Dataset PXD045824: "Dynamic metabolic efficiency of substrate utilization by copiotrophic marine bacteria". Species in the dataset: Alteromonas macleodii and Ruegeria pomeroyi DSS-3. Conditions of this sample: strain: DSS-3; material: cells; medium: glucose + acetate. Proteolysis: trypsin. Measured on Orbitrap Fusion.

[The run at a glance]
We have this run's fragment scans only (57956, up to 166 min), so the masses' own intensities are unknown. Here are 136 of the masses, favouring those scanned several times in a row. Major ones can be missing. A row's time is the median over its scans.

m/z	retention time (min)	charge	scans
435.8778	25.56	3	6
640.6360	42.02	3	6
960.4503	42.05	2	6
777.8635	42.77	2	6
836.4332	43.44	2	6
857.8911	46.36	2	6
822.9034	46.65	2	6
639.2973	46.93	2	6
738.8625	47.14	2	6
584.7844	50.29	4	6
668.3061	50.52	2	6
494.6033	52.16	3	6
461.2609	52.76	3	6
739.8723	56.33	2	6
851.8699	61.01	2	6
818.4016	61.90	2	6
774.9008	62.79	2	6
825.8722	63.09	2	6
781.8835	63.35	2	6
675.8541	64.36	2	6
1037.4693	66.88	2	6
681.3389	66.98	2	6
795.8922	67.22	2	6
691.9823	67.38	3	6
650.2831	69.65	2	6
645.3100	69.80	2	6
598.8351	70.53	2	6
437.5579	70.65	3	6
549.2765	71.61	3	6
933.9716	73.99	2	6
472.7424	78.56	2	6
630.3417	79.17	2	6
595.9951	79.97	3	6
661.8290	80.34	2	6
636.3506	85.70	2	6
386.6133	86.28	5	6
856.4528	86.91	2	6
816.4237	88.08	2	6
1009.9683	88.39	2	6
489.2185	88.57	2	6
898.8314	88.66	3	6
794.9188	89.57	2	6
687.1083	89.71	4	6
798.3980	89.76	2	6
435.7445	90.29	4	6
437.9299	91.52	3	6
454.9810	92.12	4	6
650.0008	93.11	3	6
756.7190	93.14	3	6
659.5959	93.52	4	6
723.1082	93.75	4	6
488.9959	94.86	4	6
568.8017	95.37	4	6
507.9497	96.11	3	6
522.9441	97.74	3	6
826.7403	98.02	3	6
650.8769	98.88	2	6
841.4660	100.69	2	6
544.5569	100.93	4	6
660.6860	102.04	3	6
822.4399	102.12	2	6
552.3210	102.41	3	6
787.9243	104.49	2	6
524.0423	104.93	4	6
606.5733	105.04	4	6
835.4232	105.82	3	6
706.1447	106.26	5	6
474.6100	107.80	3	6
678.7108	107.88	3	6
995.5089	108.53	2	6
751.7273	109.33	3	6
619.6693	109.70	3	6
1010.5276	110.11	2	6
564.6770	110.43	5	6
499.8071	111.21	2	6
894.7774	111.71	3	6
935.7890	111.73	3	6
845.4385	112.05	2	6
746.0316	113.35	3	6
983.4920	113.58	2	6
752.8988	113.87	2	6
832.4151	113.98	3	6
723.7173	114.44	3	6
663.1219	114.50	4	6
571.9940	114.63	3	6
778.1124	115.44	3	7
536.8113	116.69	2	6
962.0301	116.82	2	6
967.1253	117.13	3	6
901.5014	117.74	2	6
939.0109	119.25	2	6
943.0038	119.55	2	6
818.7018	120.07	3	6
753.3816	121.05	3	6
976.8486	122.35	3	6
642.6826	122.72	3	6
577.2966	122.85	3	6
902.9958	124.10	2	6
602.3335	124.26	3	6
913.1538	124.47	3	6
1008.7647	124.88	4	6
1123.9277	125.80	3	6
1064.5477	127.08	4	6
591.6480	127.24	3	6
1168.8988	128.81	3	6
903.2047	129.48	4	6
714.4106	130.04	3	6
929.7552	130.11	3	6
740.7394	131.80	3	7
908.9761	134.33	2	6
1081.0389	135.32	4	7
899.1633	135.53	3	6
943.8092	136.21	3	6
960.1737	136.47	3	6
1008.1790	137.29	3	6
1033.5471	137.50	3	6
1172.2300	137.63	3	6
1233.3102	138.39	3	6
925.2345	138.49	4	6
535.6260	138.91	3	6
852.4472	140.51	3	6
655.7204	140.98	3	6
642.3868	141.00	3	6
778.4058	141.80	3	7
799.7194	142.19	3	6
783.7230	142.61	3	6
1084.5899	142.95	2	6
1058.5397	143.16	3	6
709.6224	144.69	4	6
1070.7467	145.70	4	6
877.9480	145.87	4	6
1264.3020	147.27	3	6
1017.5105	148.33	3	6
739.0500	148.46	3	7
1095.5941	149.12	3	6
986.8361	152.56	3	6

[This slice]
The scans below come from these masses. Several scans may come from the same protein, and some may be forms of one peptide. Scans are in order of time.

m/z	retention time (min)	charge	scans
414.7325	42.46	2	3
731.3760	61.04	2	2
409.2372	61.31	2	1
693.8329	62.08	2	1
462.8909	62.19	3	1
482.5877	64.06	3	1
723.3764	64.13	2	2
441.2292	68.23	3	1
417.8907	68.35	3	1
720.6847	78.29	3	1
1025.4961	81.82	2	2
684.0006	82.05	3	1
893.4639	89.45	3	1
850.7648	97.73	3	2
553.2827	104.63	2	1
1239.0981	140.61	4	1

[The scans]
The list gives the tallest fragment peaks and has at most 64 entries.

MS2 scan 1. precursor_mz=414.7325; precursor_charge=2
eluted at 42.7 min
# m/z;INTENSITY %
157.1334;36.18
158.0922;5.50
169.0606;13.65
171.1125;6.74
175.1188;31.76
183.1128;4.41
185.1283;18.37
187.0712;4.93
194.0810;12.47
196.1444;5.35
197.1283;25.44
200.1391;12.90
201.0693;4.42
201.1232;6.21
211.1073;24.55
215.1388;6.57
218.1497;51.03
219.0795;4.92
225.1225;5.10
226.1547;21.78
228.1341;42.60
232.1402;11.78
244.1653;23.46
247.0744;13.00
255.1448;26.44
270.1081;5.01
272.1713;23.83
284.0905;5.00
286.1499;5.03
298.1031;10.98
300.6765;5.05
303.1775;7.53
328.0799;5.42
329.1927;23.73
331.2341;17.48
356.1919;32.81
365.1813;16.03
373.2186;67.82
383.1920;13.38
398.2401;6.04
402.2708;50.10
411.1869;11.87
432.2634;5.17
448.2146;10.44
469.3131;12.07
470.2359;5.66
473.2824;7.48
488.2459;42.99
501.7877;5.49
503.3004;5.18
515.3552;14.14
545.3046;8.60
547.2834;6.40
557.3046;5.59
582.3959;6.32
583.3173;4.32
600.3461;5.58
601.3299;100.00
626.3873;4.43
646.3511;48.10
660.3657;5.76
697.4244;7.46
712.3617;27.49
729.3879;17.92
Proposed sequence: VQIDTPR
P(correct): 99%
From: Membrane protein insertase YidC (yidC, Q5LW11)
Annotated peaks: y1 = 175.12, y2 = 272.17, y3 = 373.22, y4 = 488.25, y5 = 601.33, y6 = 729.39, b2 = 228.13, y1-NH3 = 158.09, y2-NH3 = 255.14, y3-NH3 = 356.19, y4-H2O = 470.24, y5-H2O = 583.32, y6-NH3 = 712.36, b2-NH3 = 211.11, a2 = 200.14

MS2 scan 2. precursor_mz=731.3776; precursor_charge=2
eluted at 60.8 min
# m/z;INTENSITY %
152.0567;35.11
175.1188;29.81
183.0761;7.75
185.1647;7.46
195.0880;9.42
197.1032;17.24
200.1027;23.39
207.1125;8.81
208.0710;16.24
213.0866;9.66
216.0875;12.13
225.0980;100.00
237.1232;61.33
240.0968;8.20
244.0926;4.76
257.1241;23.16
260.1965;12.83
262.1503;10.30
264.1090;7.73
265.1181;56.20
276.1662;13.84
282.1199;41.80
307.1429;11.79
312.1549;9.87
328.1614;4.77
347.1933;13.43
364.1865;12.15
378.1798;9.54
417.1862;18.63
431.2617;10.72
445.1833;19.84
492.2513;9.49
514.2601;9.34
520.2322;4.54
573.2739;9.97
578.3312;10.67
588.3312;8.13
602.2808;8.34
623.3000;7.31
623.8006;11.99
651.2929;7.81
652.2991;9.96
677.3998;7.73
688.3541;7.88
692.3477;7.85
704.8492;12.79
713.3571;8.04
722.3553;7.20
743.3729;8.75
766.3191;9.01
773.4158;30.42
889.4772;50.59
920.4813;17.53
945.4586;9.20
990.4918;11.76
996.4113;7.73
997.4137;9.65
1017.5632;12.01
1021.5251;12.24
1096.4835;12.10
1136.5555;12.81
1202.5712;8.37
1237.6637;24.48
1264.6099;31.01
Proposed sequence: SHGYKPDVFGNIK
P(correct): 99%
From: Membrane protein insertase YidC (yidC, Q5LW11)
Annotated peaks: y2 = 260.20, y4 = 431.26, y5 = 578.33, y6 = 677.40, y8 = 889.48, y9 = 1017.56, y11 = 1237.66, b2 = 225.10, b3 = 282.12, b4 = 445.18, b5 = 573.27, b11 = 1202.57, b3-H2O = 264.11, a2 = 197.10, a4 = 417.19, int. PDV = 312.15
Another precursor seems to contribute: AQGADTFGGAAAVAEK, charge 2, m/z 732.36; its peaks: b2 = 200.10, b3 = 257.12, b4 = 328.16, y3 = 347.19, y6 = 588.33, y9 = 773.42, y10 = 920.48, y11 = 1021.53, y12 = 1136.56, y14 = 1264.61

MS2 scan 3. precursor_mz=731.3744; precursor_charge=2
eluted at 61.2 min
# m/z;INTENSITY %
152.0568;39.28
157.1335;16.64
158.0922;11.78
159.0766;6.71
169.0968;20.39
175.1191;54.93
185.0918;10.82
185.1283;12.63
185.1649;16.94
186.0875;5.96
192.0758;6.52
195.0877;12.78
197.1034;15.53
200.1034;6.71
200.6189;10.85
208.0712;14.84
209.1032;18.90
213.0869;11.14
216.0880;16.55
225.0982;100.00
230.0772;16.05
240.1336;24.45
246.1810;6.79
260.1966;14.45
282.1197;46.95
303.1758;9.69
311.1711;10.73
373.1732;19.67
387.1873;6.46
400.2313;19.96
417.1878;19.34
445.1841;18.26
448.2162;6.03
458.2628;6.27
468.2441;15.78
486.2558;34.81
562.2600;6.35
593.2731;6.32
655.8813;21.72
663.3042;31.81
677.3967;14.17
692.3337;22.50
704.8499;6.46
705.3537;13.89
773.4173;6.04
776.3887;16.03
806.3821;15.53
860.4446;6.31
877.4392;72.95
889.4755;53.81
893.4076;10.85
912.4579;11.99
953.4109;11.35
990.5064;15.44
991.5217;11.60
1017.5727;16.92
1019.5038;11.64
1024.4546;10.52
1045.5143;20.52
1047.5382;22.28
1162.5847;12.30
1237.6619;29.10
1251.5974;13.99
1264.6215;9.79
The same precursor as scan 2 and at about the same time. Shared peaks include that scan's b2, b3, b4, y2, y6, y8, y9 and y11.
Proposed sequence: SHGYKPDVFGNIK
P(correct): 99%
From: Membrane protein insertase YidC (yidC, Q5LW11)
Annotated peaks: y2 = 260.20, y6 = 677.40, y8 = 889.48, y9 = 1017.57, y11 = 1237.66, b2 = 225.10, b3 = 282.12, b4 = 445.18, b11-NH3++ = 593.27, a2 = 197.10, a4 = 417.19

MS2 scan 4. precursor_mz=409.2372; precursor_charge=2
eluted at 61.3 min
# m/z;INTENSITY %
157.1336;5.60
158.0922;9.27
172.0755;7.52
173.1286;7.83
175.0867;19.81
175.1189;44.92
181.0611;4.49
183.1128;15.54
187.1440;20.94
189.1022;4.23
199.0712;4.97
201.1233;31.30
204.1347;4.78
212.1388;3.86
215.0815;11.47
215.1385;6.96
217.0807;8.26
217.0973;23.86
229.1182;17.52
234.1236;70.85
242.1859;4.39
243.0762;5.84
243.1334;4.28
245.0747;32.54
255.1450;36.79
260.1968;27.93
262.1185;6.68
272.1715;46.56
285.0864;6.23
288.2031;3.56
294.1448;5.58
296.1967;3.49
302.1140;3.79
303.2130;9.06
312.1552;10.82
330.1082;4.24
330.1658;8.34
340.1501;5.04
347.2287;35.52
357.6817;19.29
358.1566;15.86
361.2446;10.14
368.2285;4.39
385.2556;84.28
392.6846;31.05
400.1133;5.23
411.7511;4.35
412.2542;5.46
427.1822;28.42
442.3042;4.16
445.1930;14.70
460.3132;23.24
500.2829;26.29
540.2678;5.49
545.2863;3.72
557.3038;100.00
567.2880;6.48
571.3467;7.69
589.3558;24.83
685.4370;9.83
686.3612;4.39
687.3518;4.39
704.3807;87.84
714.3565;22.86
Proposed sequence: IDELSLK
P(correct): 99%
From: Membrane protein insertase YidC (yidC, Q5LW11)
Annotated peaks: y2 = 260.20, y3 = 347.23, y4 = 460.31, y5 = 589.36, y6 = 704.38, b2 = 229.12, b3 = 358.16, y2-H2O = 242.19, y4-H2O = 442.30, y5-H2O = 571.35, y6-NH3 = 687.35, b3-H2O = 340.15, b5-H2O = 540.27, a2 = 201.12, a3 = 330.17, int. DELS = 445.19

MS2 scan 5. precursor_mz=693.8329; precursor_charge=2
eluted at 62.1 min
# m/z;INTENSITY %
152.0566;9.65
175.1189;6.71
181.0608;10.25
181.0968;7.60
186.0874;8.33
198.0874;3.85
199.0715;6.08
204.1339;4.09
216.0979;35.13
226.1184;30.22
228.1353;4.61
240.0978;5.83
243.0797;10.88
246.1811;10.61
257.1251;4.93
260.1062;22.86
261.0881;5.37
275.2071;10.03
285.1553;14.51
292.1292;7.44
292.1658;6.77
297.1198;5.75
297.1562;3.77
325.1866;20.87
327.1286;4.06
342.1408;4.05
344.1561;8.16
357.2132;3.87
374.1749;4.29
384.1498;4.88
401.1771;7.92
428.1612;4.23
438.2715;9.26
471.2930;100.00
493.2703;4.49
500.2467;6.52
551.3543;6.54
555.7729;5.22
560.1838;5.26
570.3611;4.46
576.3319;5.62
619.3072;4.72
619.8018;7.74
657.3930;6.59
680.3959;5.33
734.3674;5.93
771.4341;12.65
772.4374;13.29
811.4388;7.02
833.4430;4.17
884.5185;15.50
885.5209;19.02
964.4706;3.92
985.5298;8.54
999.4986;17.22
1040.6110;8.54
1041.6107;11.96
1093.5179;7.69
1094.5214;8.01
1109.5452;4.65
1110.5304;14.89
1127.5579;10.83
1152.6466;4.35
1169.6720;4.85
Proposed sequence: MQQGMMELYKK
P(correct): 99%
From: Membrane protein insertase YidC (yidC, Q5LW11)
Annotated peaks: y2 = 275.21, y3 = 438.27, y4 = 551.35, y5 = 680.40, y6 = 811.44, y8 = 999.50, y9 = 1127.56, b2 = 260.11, y9-H2O = 1109.55, y9-NH3 = 1110.53, y9-NH3++ = 555.77, y10-H2O++ = 619.31, y10-NH3++ = 619.80, b2-NH3 = 243.08, b4-NH3 = 428.16, int. MEL = 374.17
Another precursor seems to contribute: SQQGVINSVPQVK, charge 2, m/z 692.38; its peaks: b2 = 216.10, y2 = 246.18, b3 = 344.16, b4 = 401.18, y4 = 471.29, b5 = 500.25, y5 = 570.36, y6 = 657.39, y7 = 771.43, y8 = 884.52, y10 = 1040.61

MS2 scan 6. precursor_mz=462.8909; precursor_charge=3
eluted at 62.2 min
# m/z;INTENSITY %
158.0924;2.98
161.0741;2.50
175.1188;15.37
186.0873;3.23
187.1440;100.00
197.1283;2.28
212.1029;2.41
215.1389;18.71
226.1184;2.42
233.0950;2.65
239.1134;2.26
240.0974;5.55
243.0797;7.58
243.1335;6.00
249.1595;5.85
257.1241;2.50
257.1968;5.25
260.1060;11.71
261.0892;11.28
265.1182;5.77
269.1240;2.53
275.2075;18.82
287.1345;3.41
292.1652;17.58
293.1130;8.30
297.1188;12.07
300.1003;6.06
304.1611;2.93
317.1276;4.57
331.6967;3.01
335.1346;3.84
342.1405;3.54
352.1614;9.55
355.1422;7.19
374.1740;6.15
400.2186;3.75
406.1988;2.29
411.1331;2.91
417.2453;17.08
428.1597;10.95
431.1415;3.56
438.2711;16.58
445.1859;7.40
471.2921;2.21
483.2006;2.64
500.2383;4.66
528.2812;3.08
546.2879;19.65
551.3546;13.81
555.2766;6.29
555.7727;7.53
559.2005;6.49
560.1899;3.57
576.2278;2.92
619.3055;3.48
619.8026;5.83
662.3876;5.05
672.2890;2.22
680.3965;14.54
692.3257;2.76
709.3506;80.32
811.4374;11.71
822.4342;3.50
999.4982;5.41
Same neutral mass as scan 5, in a different charge state and at about the same time. Shared peaks include scan 5's b2, y2, y3, y4, y5, y6 and y8.
Proposed sequence: MQQGMMELYKK
P(correct): 99%
From: Membrane protein insertase YidC (yidC, Q5LW11)
Annotated peaks: y2 = 275.21, y3 = 438.27, y4 = 551.35, y5 = 680.40, y6 = 811.44, y8 = 999.50, b2 = 260.11, b4 = 445.19, b5 = 576.23, y2-H2O = 257.20, y5-H2O = 662.39, y5-H2O++ = 331.70, y9-H2O++ = 555.28, y9-NH3++ = 555.77, y10-H2O++ = 619.31, y10-NH3++ = 619.80, b2-NH3 = 243.08, b4-NH3 = 428.16, b5-NH3 = 559.20, int. QGM = 317.13, int. MEL = 374.17, int. ELY = 406.20
Another precursor seems to contribute: TLYELER, charge 2, m/z 462.25; its peaks: y1 = 175.12, b2 = 215.14, y2 = 304.16, y3 = 417.25, y4 = 546.29, y5 = 709.35, y6 = 822.43

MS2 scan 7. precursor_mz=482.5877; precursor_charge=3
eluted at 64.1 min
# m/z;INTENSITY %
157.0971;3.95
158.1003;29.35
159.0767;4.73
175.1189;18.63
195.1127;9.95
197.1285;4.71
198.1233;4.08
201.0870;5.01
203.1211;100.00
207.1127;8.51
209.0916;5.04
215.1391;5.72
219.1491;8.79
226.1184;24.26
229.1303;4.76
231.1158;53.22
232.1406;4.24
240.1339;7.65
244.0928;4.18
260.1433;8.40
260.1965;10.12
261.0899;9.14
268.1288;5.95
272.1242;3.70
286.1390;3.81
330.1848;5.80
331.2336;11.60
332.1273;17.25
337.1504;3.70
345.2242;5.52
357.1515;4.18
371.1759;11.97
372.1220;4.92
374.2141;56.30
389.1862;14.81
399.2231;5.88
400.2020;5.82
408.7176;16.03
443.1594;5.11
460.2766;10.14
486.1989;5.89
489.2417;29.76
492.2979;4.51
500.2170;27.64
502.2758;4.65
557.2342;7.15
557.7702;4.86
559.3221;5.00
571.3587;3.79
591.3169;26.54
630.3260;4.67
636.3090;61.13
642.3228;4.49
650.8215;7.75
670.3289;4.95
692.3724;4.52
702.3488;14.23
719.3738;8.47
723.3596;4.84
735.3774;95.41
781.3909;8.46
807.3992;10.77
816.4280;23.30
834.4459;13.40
Proposed sequence: MKELQPQMEALK
P(correct): 99%
From: Membrane protein insertase YidC (yidC, Q5LW11)
Annotated peaks: y2 = 260.20, y3 = 331.23, y4 = 460.28, y5 = 591.32, y6 = 719.37, y7 = 816.43, y7++ = 408.72, b2 = 260.14, b3 = 389.19, b5 = 630.33, y6-NH3 = 702.35, y7-NH3++ = 400.20, b3-H2O = 371.18

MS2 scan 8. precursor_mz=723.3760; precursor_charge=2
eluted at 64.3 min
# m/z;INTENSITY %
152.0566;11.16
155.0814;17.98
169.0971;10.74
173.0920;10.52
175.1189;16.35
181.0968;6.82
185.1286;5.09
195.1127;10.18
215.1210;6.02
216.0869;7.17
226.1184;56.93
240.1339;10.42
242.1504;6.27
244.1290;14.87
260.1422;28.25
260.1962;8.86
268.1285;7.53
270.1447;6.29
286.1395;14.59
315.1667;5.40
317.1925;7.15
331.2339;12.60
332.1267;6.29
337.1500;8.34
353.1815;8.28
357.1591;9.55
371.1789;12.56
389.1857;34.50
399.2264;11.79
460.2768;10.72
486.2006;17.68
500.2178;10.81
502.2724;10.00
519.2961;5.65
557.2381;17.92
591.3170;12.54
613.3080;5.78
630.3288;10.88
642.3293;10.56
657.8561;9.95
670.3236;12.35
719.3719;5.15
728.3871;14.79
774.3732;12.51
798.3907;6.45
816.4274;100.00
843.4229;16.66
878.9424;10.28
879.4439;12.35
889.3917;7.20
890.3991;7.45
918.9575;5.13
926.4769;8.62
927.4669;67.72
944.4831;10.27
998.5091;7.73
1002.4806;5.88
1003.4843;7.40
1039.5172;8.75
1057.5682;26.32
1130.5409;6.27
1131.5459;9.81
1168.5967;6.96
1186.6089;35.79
Same neutral mass as scan 7, at another charge and at about the same time. Recurring here: that scan's b3, b5, y2, y3, y4, y5, y6 and y7.
Proposed sequence: MKELQPQMEALK
P(correct): 99%
From: Membrane protein insertase YidC (yidC, Q5LW11)
Annotated peaks: y2 = 260.20, y3 = 331.23, y4 = 460.28, y5 = 591.32, y6 = 719.37, y7 = 816.43, y8 = 944.48, y9 = 1057.57, y10 = 1186.61, y11++ = 657.86, b2 = 260.14, b3 = 389.19, b4 = 502.27, b5 = 630.33, y8-H2O = 926.48, y8-NH3 = 927.47, y10-H2O = 1168.60, b3-H2O = 371.18, b5-NH3 = 613.31, int. QP = 226.12, int. LQ = 242.15, int. MEA = 332.13, int. PQM = 357.16, int. PQME = 486.20, int. PQMEA = 557.24, int. PQMEAL = 670.32
Another precursor seems to contribute: LAQGALDGVEGDAAR, charge 2, m/z 721.86; its peaks: y1 = 175.12, b2 = 185.13, y3 = 317.19, y8 = 774.37, y10 = 1002.48, y12 = 1130.54

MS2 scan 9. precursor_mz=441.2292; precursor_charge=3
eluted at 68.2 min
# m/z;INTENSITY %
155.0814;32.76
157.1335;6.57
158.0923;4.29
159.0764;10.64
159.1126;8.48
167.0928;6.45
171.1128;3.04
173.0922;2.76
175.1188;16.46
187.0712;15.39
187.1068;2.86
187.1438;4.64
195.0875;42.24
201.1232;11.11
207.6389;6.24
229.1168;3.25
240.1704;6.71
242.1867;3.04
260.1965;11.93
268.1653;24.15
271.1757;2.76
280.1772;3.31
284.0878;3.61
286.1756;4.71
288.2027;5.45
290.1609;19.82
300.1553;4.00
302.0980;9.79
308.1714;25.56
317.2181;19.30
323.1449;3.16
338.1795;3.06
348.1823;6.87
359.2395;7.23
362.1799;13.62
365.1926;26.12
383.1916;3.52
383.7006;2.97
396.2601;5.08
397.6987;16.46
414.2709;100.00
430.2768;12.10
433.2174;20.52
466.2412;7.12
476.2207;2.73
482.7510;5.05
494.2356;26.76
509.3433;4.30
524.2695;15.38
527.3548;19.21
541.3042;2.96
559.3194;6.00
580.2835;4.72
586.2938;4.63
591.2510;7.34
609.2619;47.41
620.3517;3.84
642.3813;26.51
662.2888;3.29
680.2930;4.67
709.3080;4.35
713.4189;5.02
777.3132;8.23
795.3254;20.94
Proposed sequence: HGIGEDADLPGLK
P(correct): 99%
From: Membrane protein insertase YidC (yidC, Q5LW11)
Annotated peaks: y2 = 260.20, y3 = 317.22, y3++ = 159.11, y4 = 414.27, y4++ = 207.64, y5 = 527.35, y6 = 642.38, y7 = 713.42, b2 = 195.09, b3 = 308.17, b4 = 365.19, b5 = 494.24, b6 = 609.26, b7 = 680.29, b8 = 795.33, y2-H2O = 242.19, y4-H2O = 396.26, b3-H2O = 290.16, b5-H2O = 476.22, b6-H2O = 591.25, b7-H2O = 662.29, b8-H2O = 777.31, a2 = 167.09, a3 = 280.18, a5 = 466.24, int. PG = 155.08, int. GE-CO = 159.08, int. GI = 171.11, int. GE = 187.07, int. DL-CO = 201.12, int. DL = 229.12, int. LPG = 268.17, int. GED-H2O = 284.09, int. IGE = 300.16, int. GED = 302.10, int. DLPG = 383.19

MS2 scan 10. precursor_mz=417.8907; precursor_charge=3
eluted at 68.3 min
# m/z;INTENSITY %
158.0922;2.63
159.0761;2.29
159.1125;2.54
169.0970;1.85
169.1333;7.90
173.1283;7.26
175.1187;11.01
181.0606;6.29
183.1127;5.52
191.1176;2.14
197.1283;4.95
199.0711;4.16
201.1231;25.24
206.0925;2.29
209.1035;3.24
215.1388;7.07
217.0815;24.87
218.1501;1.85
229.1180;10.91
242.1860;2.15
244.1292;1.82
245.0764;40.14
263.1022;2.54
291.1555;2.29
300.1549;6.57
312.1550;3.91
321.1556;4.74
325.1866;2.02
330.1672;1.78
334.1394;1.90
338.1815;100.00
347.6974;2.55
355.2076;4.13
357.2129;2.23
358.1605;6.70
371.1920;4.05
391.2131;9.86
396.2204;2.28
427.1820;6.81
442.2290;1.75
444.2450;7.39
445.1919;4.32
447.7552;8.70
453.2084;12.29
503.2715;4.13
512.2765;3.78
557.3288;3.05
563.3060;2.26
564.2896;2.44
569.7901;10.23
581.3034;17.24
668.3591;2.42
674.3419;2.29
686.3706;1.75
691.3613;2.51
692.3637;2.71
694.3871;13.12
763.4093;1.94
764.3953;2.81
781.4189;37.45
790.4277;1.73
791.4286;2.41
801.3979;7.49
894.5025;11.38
Against scan 4, this peptide measures about 434.19 Da heavier. Recurring here: scan 4's b2 and b3. Moved by the same mass: that scan's y2 to 694.39 (y5 here), y3 to 781.42 (y6 here), y4 to 894.50 (y7 here).
Proposed sequence: IDELSLKDYR
P(correct): 99%
From: Membrane protein insertase YidC (yidC, Q5LW11)
Annotated peaks: y1 = 175.12, y2 = 338.18, y3 = 453.21, y4 = 581.30, y4++ = 291.16, y5 = 694.39, y5++ = 347.70, y6 = 781.42, y6++ = 391.21, y7 = 894.50, y7++ = 447.76, y8++ = 512.28, y9++ = 569.79, b2 = 229.12, b3 = 358.16, y1-NH3 = 158.09, y2-NH3 = 321.16, y6-H2O = 763.41, y6-NH3 = 764.40, y8-H2O++ = 503.27, a2 = 201.12, a3 = 330.17, int. DE-CO = 217.08, int. LK = 242.19, int. KD = 244.13, int. DE = 245.08, int. LKD = 357.21, int. SLKD = 444.25, int. DELS = 445.19

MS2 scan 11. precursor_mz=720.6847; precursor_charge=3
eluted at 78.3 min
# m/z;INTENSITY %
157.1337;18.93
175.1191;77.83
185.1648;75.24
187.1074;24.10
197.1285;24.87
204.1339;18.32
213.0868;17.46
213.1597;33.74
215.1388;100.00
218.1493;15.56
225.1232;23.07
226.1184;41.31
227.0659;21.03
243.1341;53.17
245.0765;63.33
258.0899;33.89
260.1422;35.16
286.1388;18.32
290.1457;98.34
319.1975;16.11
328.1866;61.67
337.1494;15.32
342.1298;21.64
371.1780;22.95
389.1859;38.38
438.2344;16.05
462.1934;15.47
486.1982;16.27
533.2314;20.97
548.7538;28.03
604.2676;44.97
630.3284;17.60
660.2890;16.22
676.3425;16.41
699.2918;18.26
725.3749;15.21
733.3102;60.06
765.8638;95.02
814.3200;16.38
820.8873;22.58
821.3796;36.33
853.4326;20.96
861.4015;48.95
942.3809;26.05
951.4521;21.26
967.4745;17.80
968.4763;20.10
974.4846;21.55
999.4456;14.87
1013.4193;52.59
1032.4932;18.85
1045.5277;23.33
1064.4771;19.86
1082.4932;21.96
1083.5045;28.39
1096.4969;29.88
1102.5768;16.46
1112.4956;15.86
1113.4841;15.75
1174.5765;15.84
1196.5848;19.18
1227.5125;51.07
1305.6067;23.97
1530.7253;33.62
Relative to scan 7, the neutral mass is about 714.29 Da heavier. Shared peaks include that scan's b2, b3 and b5. Shifted by that mass: scan 7's y2 to 974.48 (y9 here), y3 to 1045.53 (y10 here), y4 to 1174.58 (y11 here), y5 to 1305.61 (y12 here), y7 to 1530.73 (y14 here).
Proposed sequence: MKELQPQMEALKEAAGDDR
P(correct): 99%
From: Membrane protein insertase YidC (yidC, Q5LW11)
Annotated peaks: y1 = 175.12, y2 = 290.15, y4 = 462.19, y5 = 533.23, y6 = 604.27, y7 = 733.31, y8 = 861.40, y9 = 974.48, y10 = 1045.53, y11 = 1174.58, y12 = 1305.61, y14 = 1530.73, y14++ = 765.86, b2 = 260.14, b3 = 389.19, b5 = 630.33, y15-H2O++ = 820.89, y15-NH3++ = 821.38, b3-H2O = 371.18, b8-H2O = 968.48, int. PQME = 486.20

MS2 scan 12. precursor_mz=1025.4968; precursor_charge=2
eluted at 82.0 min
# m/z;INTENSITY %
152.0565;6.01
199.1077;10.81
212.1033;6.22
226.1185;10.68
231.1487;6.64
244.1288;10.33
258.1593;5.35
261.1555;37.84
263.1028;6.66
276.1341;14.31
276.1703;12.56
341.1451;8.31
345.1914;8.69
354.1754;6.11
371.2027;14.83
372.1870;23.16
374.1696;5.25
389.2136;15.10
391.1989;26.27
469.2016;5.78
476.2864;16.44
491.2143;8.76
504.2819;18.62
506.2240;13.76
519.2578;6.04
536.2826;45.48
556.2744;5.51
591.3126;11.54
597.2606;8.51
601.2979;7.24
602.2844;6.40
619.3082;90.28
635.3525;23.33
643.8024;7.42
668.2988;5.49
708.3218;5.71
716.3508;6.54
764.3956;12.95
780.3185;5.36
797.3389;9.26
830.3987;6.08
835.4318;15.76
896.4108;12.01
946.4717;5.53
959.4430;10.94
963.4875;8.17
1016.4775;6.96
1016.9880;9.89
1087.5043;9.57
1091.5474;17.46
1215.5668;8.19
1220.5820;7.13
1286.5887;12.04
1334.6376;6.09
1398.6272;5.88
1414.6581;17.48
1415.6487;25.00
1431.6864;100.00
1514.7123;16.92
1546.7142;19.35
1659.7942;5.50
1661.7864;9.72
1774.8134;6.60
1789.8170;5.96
Proposed sequence: KFDIDPNEGAQAEVFQNK
P(correct): 99%
From: Membrane protein insertase YidC (yidC, Q5LW11)
Annotated peaks: y2 = 261.16, y3 = 389.21, y4 = 536.28, y5 = 635.35, y6 = 764.40, y7 = 835.43, y8 = 963.49, y10 = 1091.55, y11 = 1220.58, y12 = 1334.64, y13 = 1431.69, y14 = 1546.71, y15 = 1659.79, y16 = 1774.81, b2 = 276.17, b3 = 391.20, b4 = 504.28, b5 = 619.31, b6 = 716.35, b7 = 830.40, b8 = 959.44, b9 = 1016.48, b10 = 1087.50, b11 = 1215.57, b12 = 1286.59, b12++ = 643.80, b13 = 1415.65, b13++ = 708.32, b14 = 1514.71, b15 = 1661.79, b16 = 1789.82, y2-NH3 = 244.13, y3-H2O = 371.20, y3-NH3 = 372.19, y4-NH3 = 519.26, y8-NH3 = 946.47, y13-NH3 = 1414.66, b2-H2O = 258.16, b3-NH3 = 374.17, b5-H2O = 601.30, b5-NH3 = 602.28, b13-NH3 = 1398.63, a4 = 476.29, a5 = 591.31, precursor-NH3++ = 1016.99, int. PN = 212.10, int. FD = 263.10, int. FQ = 276.13, int. PNE = 341.15, int. PNEGA = 469.20, int. FDID = 491.21, int. PNEGAQ = 597.26

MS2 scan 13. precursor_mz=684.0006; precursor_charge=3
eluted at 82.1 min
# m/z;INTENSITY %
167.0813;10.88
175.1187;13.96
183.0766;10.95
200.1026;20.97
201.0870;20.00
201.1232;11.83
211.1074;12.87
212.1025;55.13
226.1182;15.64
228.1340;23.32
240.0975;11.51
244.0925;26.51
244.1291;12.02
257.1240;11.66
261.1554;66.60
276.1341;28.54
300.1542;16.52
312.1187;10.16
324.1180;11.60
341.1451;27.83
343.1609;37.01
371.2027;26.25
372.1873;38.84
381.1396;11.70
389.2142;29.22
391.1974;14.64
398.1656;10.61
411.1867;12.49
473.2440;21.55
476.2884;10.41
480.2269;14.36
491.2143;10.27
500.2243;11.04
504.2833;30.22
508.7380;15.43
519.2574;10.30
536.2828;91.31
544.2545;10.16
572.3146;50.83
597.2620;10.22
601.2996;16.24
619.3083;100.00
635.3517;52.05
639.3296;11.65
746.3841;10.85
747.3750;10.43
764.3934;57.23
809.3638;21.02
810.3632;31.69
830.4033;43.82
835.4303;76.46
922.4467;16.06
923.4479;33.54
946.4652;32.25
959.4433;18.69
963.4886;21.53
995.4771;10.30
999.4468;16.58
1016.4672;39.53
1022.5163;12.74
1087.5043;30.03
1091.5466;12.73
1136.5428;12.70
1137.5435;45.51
The same neutral mass as scan 12, in a different charge state and at about the same time. The peaks in common include scan 12's y2, y3, y4, y5, y6, y7, y8 and y10.
Proposed sequence: KFDIDPNEGAQAEVFQNK
P(correct): 99%
From: Membrane protein insertase YidC (yidC, Q5LW11)
Annotated peaks: y2 = 261.16, y3 = 389.21, y4 = 536.28, y5 = 635.35, y6 = 764.39, y7 = 835.43, y8 = 963.49, y10 = 1091.55, b3 = 391.20, b4 = 504.28, b5 = 619.31, b7 = 830.40, b8 = 959.44, b8++ = 480.23, b9 = 1016.47, b9++ = 508.74, b10 = 1087.50, b10++ = 544.25, y2-NH3 = 244.13, y3-H2O = 371.20, y3-NH3 = 372.19, y4-NH3 = 519.26, y6-H2O = 746.38, y8-NH3 = 946.47, y8-H2O++ = 473.24, b5-H2O = 601.30, b9-NH3 = 999.45, b9-NH3++ = 500.22, a4 = 476.29, int. AE-H2O = 183.08, int. AQ = 200.10, int. AE = 201.09, int. PN = 212.10, int. NE = 244.09, int. GAQ = 257.12, int. FQ = 276.13, int. AEV = 300.15, int. PNE = 341.15, int. PNEG = 398.17, int. FDID = 491.21, int. PNEGAQ = 597.26

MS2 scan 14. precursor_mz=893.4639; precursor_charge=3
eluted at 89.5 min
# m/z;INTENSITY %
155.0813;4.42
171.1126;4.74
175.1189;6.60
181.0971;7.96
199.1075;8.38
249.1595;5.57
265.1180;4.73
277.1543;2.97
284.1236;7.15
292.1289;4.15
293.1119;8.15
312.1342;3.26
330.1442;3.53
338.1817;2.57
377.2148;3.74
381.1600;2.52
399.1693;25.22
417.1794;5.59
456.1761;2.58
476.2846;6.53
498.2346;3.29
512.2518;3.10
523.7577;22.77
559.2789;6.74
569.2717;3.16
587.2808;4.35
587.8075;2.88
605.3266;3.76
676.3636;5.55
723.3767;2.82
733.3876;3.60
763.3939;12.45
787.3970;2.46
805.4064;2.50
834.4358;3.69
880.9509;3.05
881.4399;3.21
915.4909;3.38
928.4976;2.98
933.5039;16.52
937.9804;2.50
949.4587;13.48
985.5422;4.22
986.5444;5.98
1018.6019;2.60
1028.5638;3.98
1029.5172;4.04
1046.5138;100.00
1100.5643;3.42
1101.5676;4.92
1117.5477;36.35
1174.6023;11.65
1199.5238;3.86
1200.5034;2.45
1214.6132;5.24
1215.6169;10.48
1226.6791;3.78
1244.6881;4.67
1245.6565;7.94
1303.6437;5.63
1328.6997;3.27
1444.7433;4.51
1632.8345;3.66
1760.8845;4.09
Proposed sequence: KIYQAETVLPTMSVAPGESAEVTTR
P(correct): 99%
From: Membrane protein insertase YidC (yidC, Q5LW11)
Annotated peaks: y1 = 175.12, y3 = 377.21, y4 = 476.28, y5 = 605.33, y6 = 676.36, y7 = 763.39, y9 = 949.46, y10 = 1046.51, y10++ = 523.76, y11 = 1117.55, y11++ = 559.28, y13 = 1303.64, b6 = 733.39, b7 = 834.44, b8 = 933.50, b11 = 1244.69, b8-H2O = 915.49, b11-H2O = 1226.68, b13-H2O = 1444.74, b13-NH3++ = 723.38, int. PG = 155.08, int. VA = 171.11, int. PT-H2O = 181.10, int. PT = 199.11, int. IY-CO = 249.16, int. IY = 277.15, int. PGE = 284.12, int. YQ = 292.13, int. PTMS = 417.18

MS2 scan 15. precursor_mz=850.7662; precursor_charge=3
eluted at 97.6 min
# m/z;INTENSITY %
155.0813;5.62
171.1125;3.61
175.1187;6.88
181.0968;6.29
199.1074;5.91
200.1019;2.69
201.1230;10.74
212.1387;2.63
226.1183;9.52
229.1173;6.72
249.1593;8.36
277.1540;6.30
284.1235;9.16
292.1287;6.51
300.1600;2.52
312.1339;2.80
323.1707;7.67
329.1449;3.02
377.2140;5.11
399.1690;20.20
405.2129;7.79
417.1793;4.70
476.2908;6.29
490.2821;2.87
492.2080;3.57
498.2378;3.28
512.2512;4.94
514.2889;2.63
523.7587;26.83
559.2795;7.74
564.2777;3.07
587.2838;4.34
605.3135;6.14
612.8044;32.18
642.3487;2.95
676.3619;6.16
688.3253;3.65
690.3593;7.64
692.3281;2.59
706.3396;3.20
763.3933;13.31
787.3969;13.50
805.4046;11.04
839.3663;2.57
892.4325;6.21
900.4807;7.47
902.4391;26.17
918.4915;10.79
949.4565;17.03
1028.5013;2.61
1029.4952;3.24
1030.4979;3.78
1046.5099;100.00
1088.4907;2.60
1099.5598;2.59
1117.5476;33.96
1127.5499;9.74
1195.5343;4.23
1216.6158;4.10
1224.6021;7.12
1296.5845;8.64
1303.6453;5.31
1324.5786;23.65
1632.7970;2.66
Relative to scan 14, this peptide measures about 128.09 Da lighter. Shared peaks include that scan's y6, y7, y9, y10, y10++, y11, y11++ and y13. Shifted by that mass: scan 14's b7 to 706.34 (b6 here), b8 to 805.40 (b7 here).
Proposed sequence: IYQAETVLPTMSVAPGESAEVTTR
P(correct): 99%
From: Membrane protein insertase YidC (yidC, Q5LW11)
Annotated peaks: y1 = 175.12, y3 = 377.21, y6 = 676.36, y7 = 763.39, y8 = 892.43, y9 = 949.46, y10 = 1046.51, y10++ = 523.76, y11 = 1117.55, y11++ = 559.28, y12 = 1216.62, y13 = 1303.65, y16 = 1632.80, b2 = 277.15, b3 = 405.21, b6 = 706.34, b7 = 805.40, b8 = 918.49, y10-H2O = 1028.50, b5-H2O = 587.28, b6-H2O = 688.33, b7-H2O = 787.40, b8-H2O = 900.48, b10-NH3 = 1099.56, a2 = 249.16, int. PG = 155.08, int. VA = 171.11, int. PT-H2O = 181.10, int. PT = 199.11, int. QA = 200.10, int. TV = 201.12, int. APG = 226.12, int. PGE = 284.12, int. YQ = 292.13, int. QAE = 329.14, int. PTMS = 417.18, int. YQAE = 492.21
Another precursor seems to contribute: DLAADDRYFGAEPPQPDAEMLAR, charge 3, m/z 850.06; its peaks: b2 = 229.12, y4 = 490.28, y6 = 690.36, y8 = 902.44, y9 = 1030.50, y10 = 1127.55, b11 = 1195.53, y11 = 1224.60, b12 = 1324.58

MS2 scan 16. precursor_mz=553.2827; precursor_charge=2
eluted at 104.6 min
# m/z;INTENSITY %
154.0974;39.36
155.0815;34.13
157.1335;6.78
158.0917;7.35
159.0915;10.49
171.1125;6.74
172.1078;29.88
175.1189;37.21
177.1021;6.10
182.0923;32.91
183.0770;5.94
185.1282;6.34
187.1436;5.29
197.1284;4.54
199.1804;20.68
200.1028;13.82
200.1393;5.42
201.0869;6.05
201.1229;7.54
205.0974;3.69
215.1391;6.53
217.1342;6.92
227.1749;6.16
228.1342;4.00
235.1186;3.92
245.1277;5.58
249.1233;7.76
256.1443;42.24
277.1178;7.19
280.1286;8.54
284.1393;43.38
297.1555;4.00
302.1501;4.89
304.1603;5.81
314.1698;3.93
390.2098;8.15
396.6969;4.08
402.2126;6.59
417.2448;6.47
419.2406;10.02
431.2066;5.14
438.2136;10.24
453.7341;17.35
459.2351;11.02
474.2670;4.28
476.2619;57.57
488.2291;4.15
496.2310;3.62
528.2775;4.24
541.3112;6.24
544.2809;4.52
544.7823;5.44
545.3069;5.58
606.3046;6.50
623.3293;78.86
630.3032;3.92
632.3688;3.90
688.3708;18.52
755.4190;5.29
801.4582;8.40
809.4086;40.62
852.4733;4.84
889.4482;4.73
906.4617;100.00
Proposed sequence: QAPWFGPFR
P(correct): 99%
From: Membrane protein insertase YidC (yidC, Q5LW11)
Annotated peaks: y1 = 175.12, y3 = 419.24, y4 = 476.26, y5 = 623.33, y6 = 809.41, y7 = 906.46, y7++ = 453.73, b2 = 200.10, b3 = 297.16, b5 = 630.30, y1-NH3 = 158.09, y3-NH3 = 402.21, y4-NH3 = 459.24, y5-NH3 = 606.30, y6-NH3++ = 396.70, b2-H2O = 182.09, b2-NH3 = 183.08, b3-NH3 = 280.13, a2 = 172.11, precursor-H2O++ = 544.28, int. GP = 155.08, int. FG-CO = 177.10, int. FG = 205.10, int. PF-CO = 217.13, int. PF = 245.13, int. PW-CO = 256.14, int. PW = 284.14, int. FGP = 302.15, int. PWF = 431.21, int. PWFG = 488.23, imm(W) = 159.09, precursor-H2O++ isotope = 544.78

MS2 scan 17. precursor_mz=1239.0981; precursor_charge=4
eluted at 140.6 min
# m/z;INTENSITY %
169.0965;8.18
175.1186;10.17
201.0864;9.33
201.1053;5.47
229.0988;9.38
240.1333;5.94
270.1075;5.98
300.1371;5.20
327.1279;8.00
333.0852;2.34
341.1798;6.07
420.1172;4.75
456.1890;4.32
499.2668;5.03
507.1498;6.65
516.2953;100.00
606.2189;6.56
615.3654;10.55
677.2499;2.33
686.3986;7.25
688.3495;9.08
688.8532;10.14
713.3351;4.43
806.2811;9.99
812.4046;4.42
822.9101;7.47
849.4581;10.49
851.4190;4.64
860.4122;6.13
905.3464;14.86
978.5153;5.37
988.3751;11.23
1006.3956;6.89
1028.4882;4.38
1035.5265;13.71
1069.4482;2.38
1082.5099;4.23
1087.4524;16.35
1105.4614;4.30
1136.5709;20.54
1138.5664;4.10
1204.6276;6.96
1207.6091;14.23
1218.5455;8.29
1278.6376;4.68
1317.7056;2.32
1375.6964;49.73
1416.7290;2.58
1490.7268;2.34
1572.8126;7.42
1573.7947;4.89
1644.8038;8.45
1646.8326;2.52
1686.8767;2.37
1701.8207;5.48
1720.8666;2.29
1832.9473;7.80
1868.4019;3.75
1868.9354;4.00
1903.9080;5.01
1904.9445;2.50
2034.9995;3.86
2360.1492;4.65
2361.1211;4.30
Proposed sequence: none found

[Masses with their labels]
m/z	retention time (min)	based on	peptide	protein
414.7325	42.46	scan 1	VQIDTPR	yidC
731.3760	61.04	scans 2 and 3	SHGYKPDVFGNIK	yidC
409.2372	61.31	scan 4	IDELSLK	yidC
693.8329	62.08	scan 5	MQQGMMELYKK	yidC
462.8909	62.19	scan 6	MQQGMMELYKK	yidC
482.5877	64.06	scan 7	MKELQPQMEALK	yidC
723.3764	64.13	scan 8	MKELQPQMEALK	yidC
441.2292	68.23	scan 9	HGIGEDADLPGLK	yidC
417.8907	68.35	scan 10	IDELSLKDYR	yidC
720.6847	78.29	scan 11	MKELQPQMEALKEAAGDDR	yidC
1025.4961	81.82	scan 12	KFDIDPNEGAQAEVFQNK	yidC
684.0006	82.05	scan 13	KFDIDPNEGAQAEVFQNK	yidC
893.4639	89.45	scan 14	KIYQAETVLPTMSVAPGESAEVTTR	yidC
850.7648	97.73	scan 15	IYQAETVLPTMSVAPGESAEVTTR	yidC
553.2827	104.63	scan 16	QAPWFGPFR	yidC
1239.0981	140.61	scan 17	unknown	-

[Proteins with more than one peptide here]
- Scans 1, 2, 3, 4, 5, 6, 7, 8, 9, 10, 11, 12, 13, 14, 15 and 16: 12 peptides of Membrane protein insertase YidC (yidC, Q5LW11). These scans cover residues 78-84, 96-105, 214-226, 253-270, 305-329, 410-428, 431-441, 475-483 and 585-597 of its 609 residues.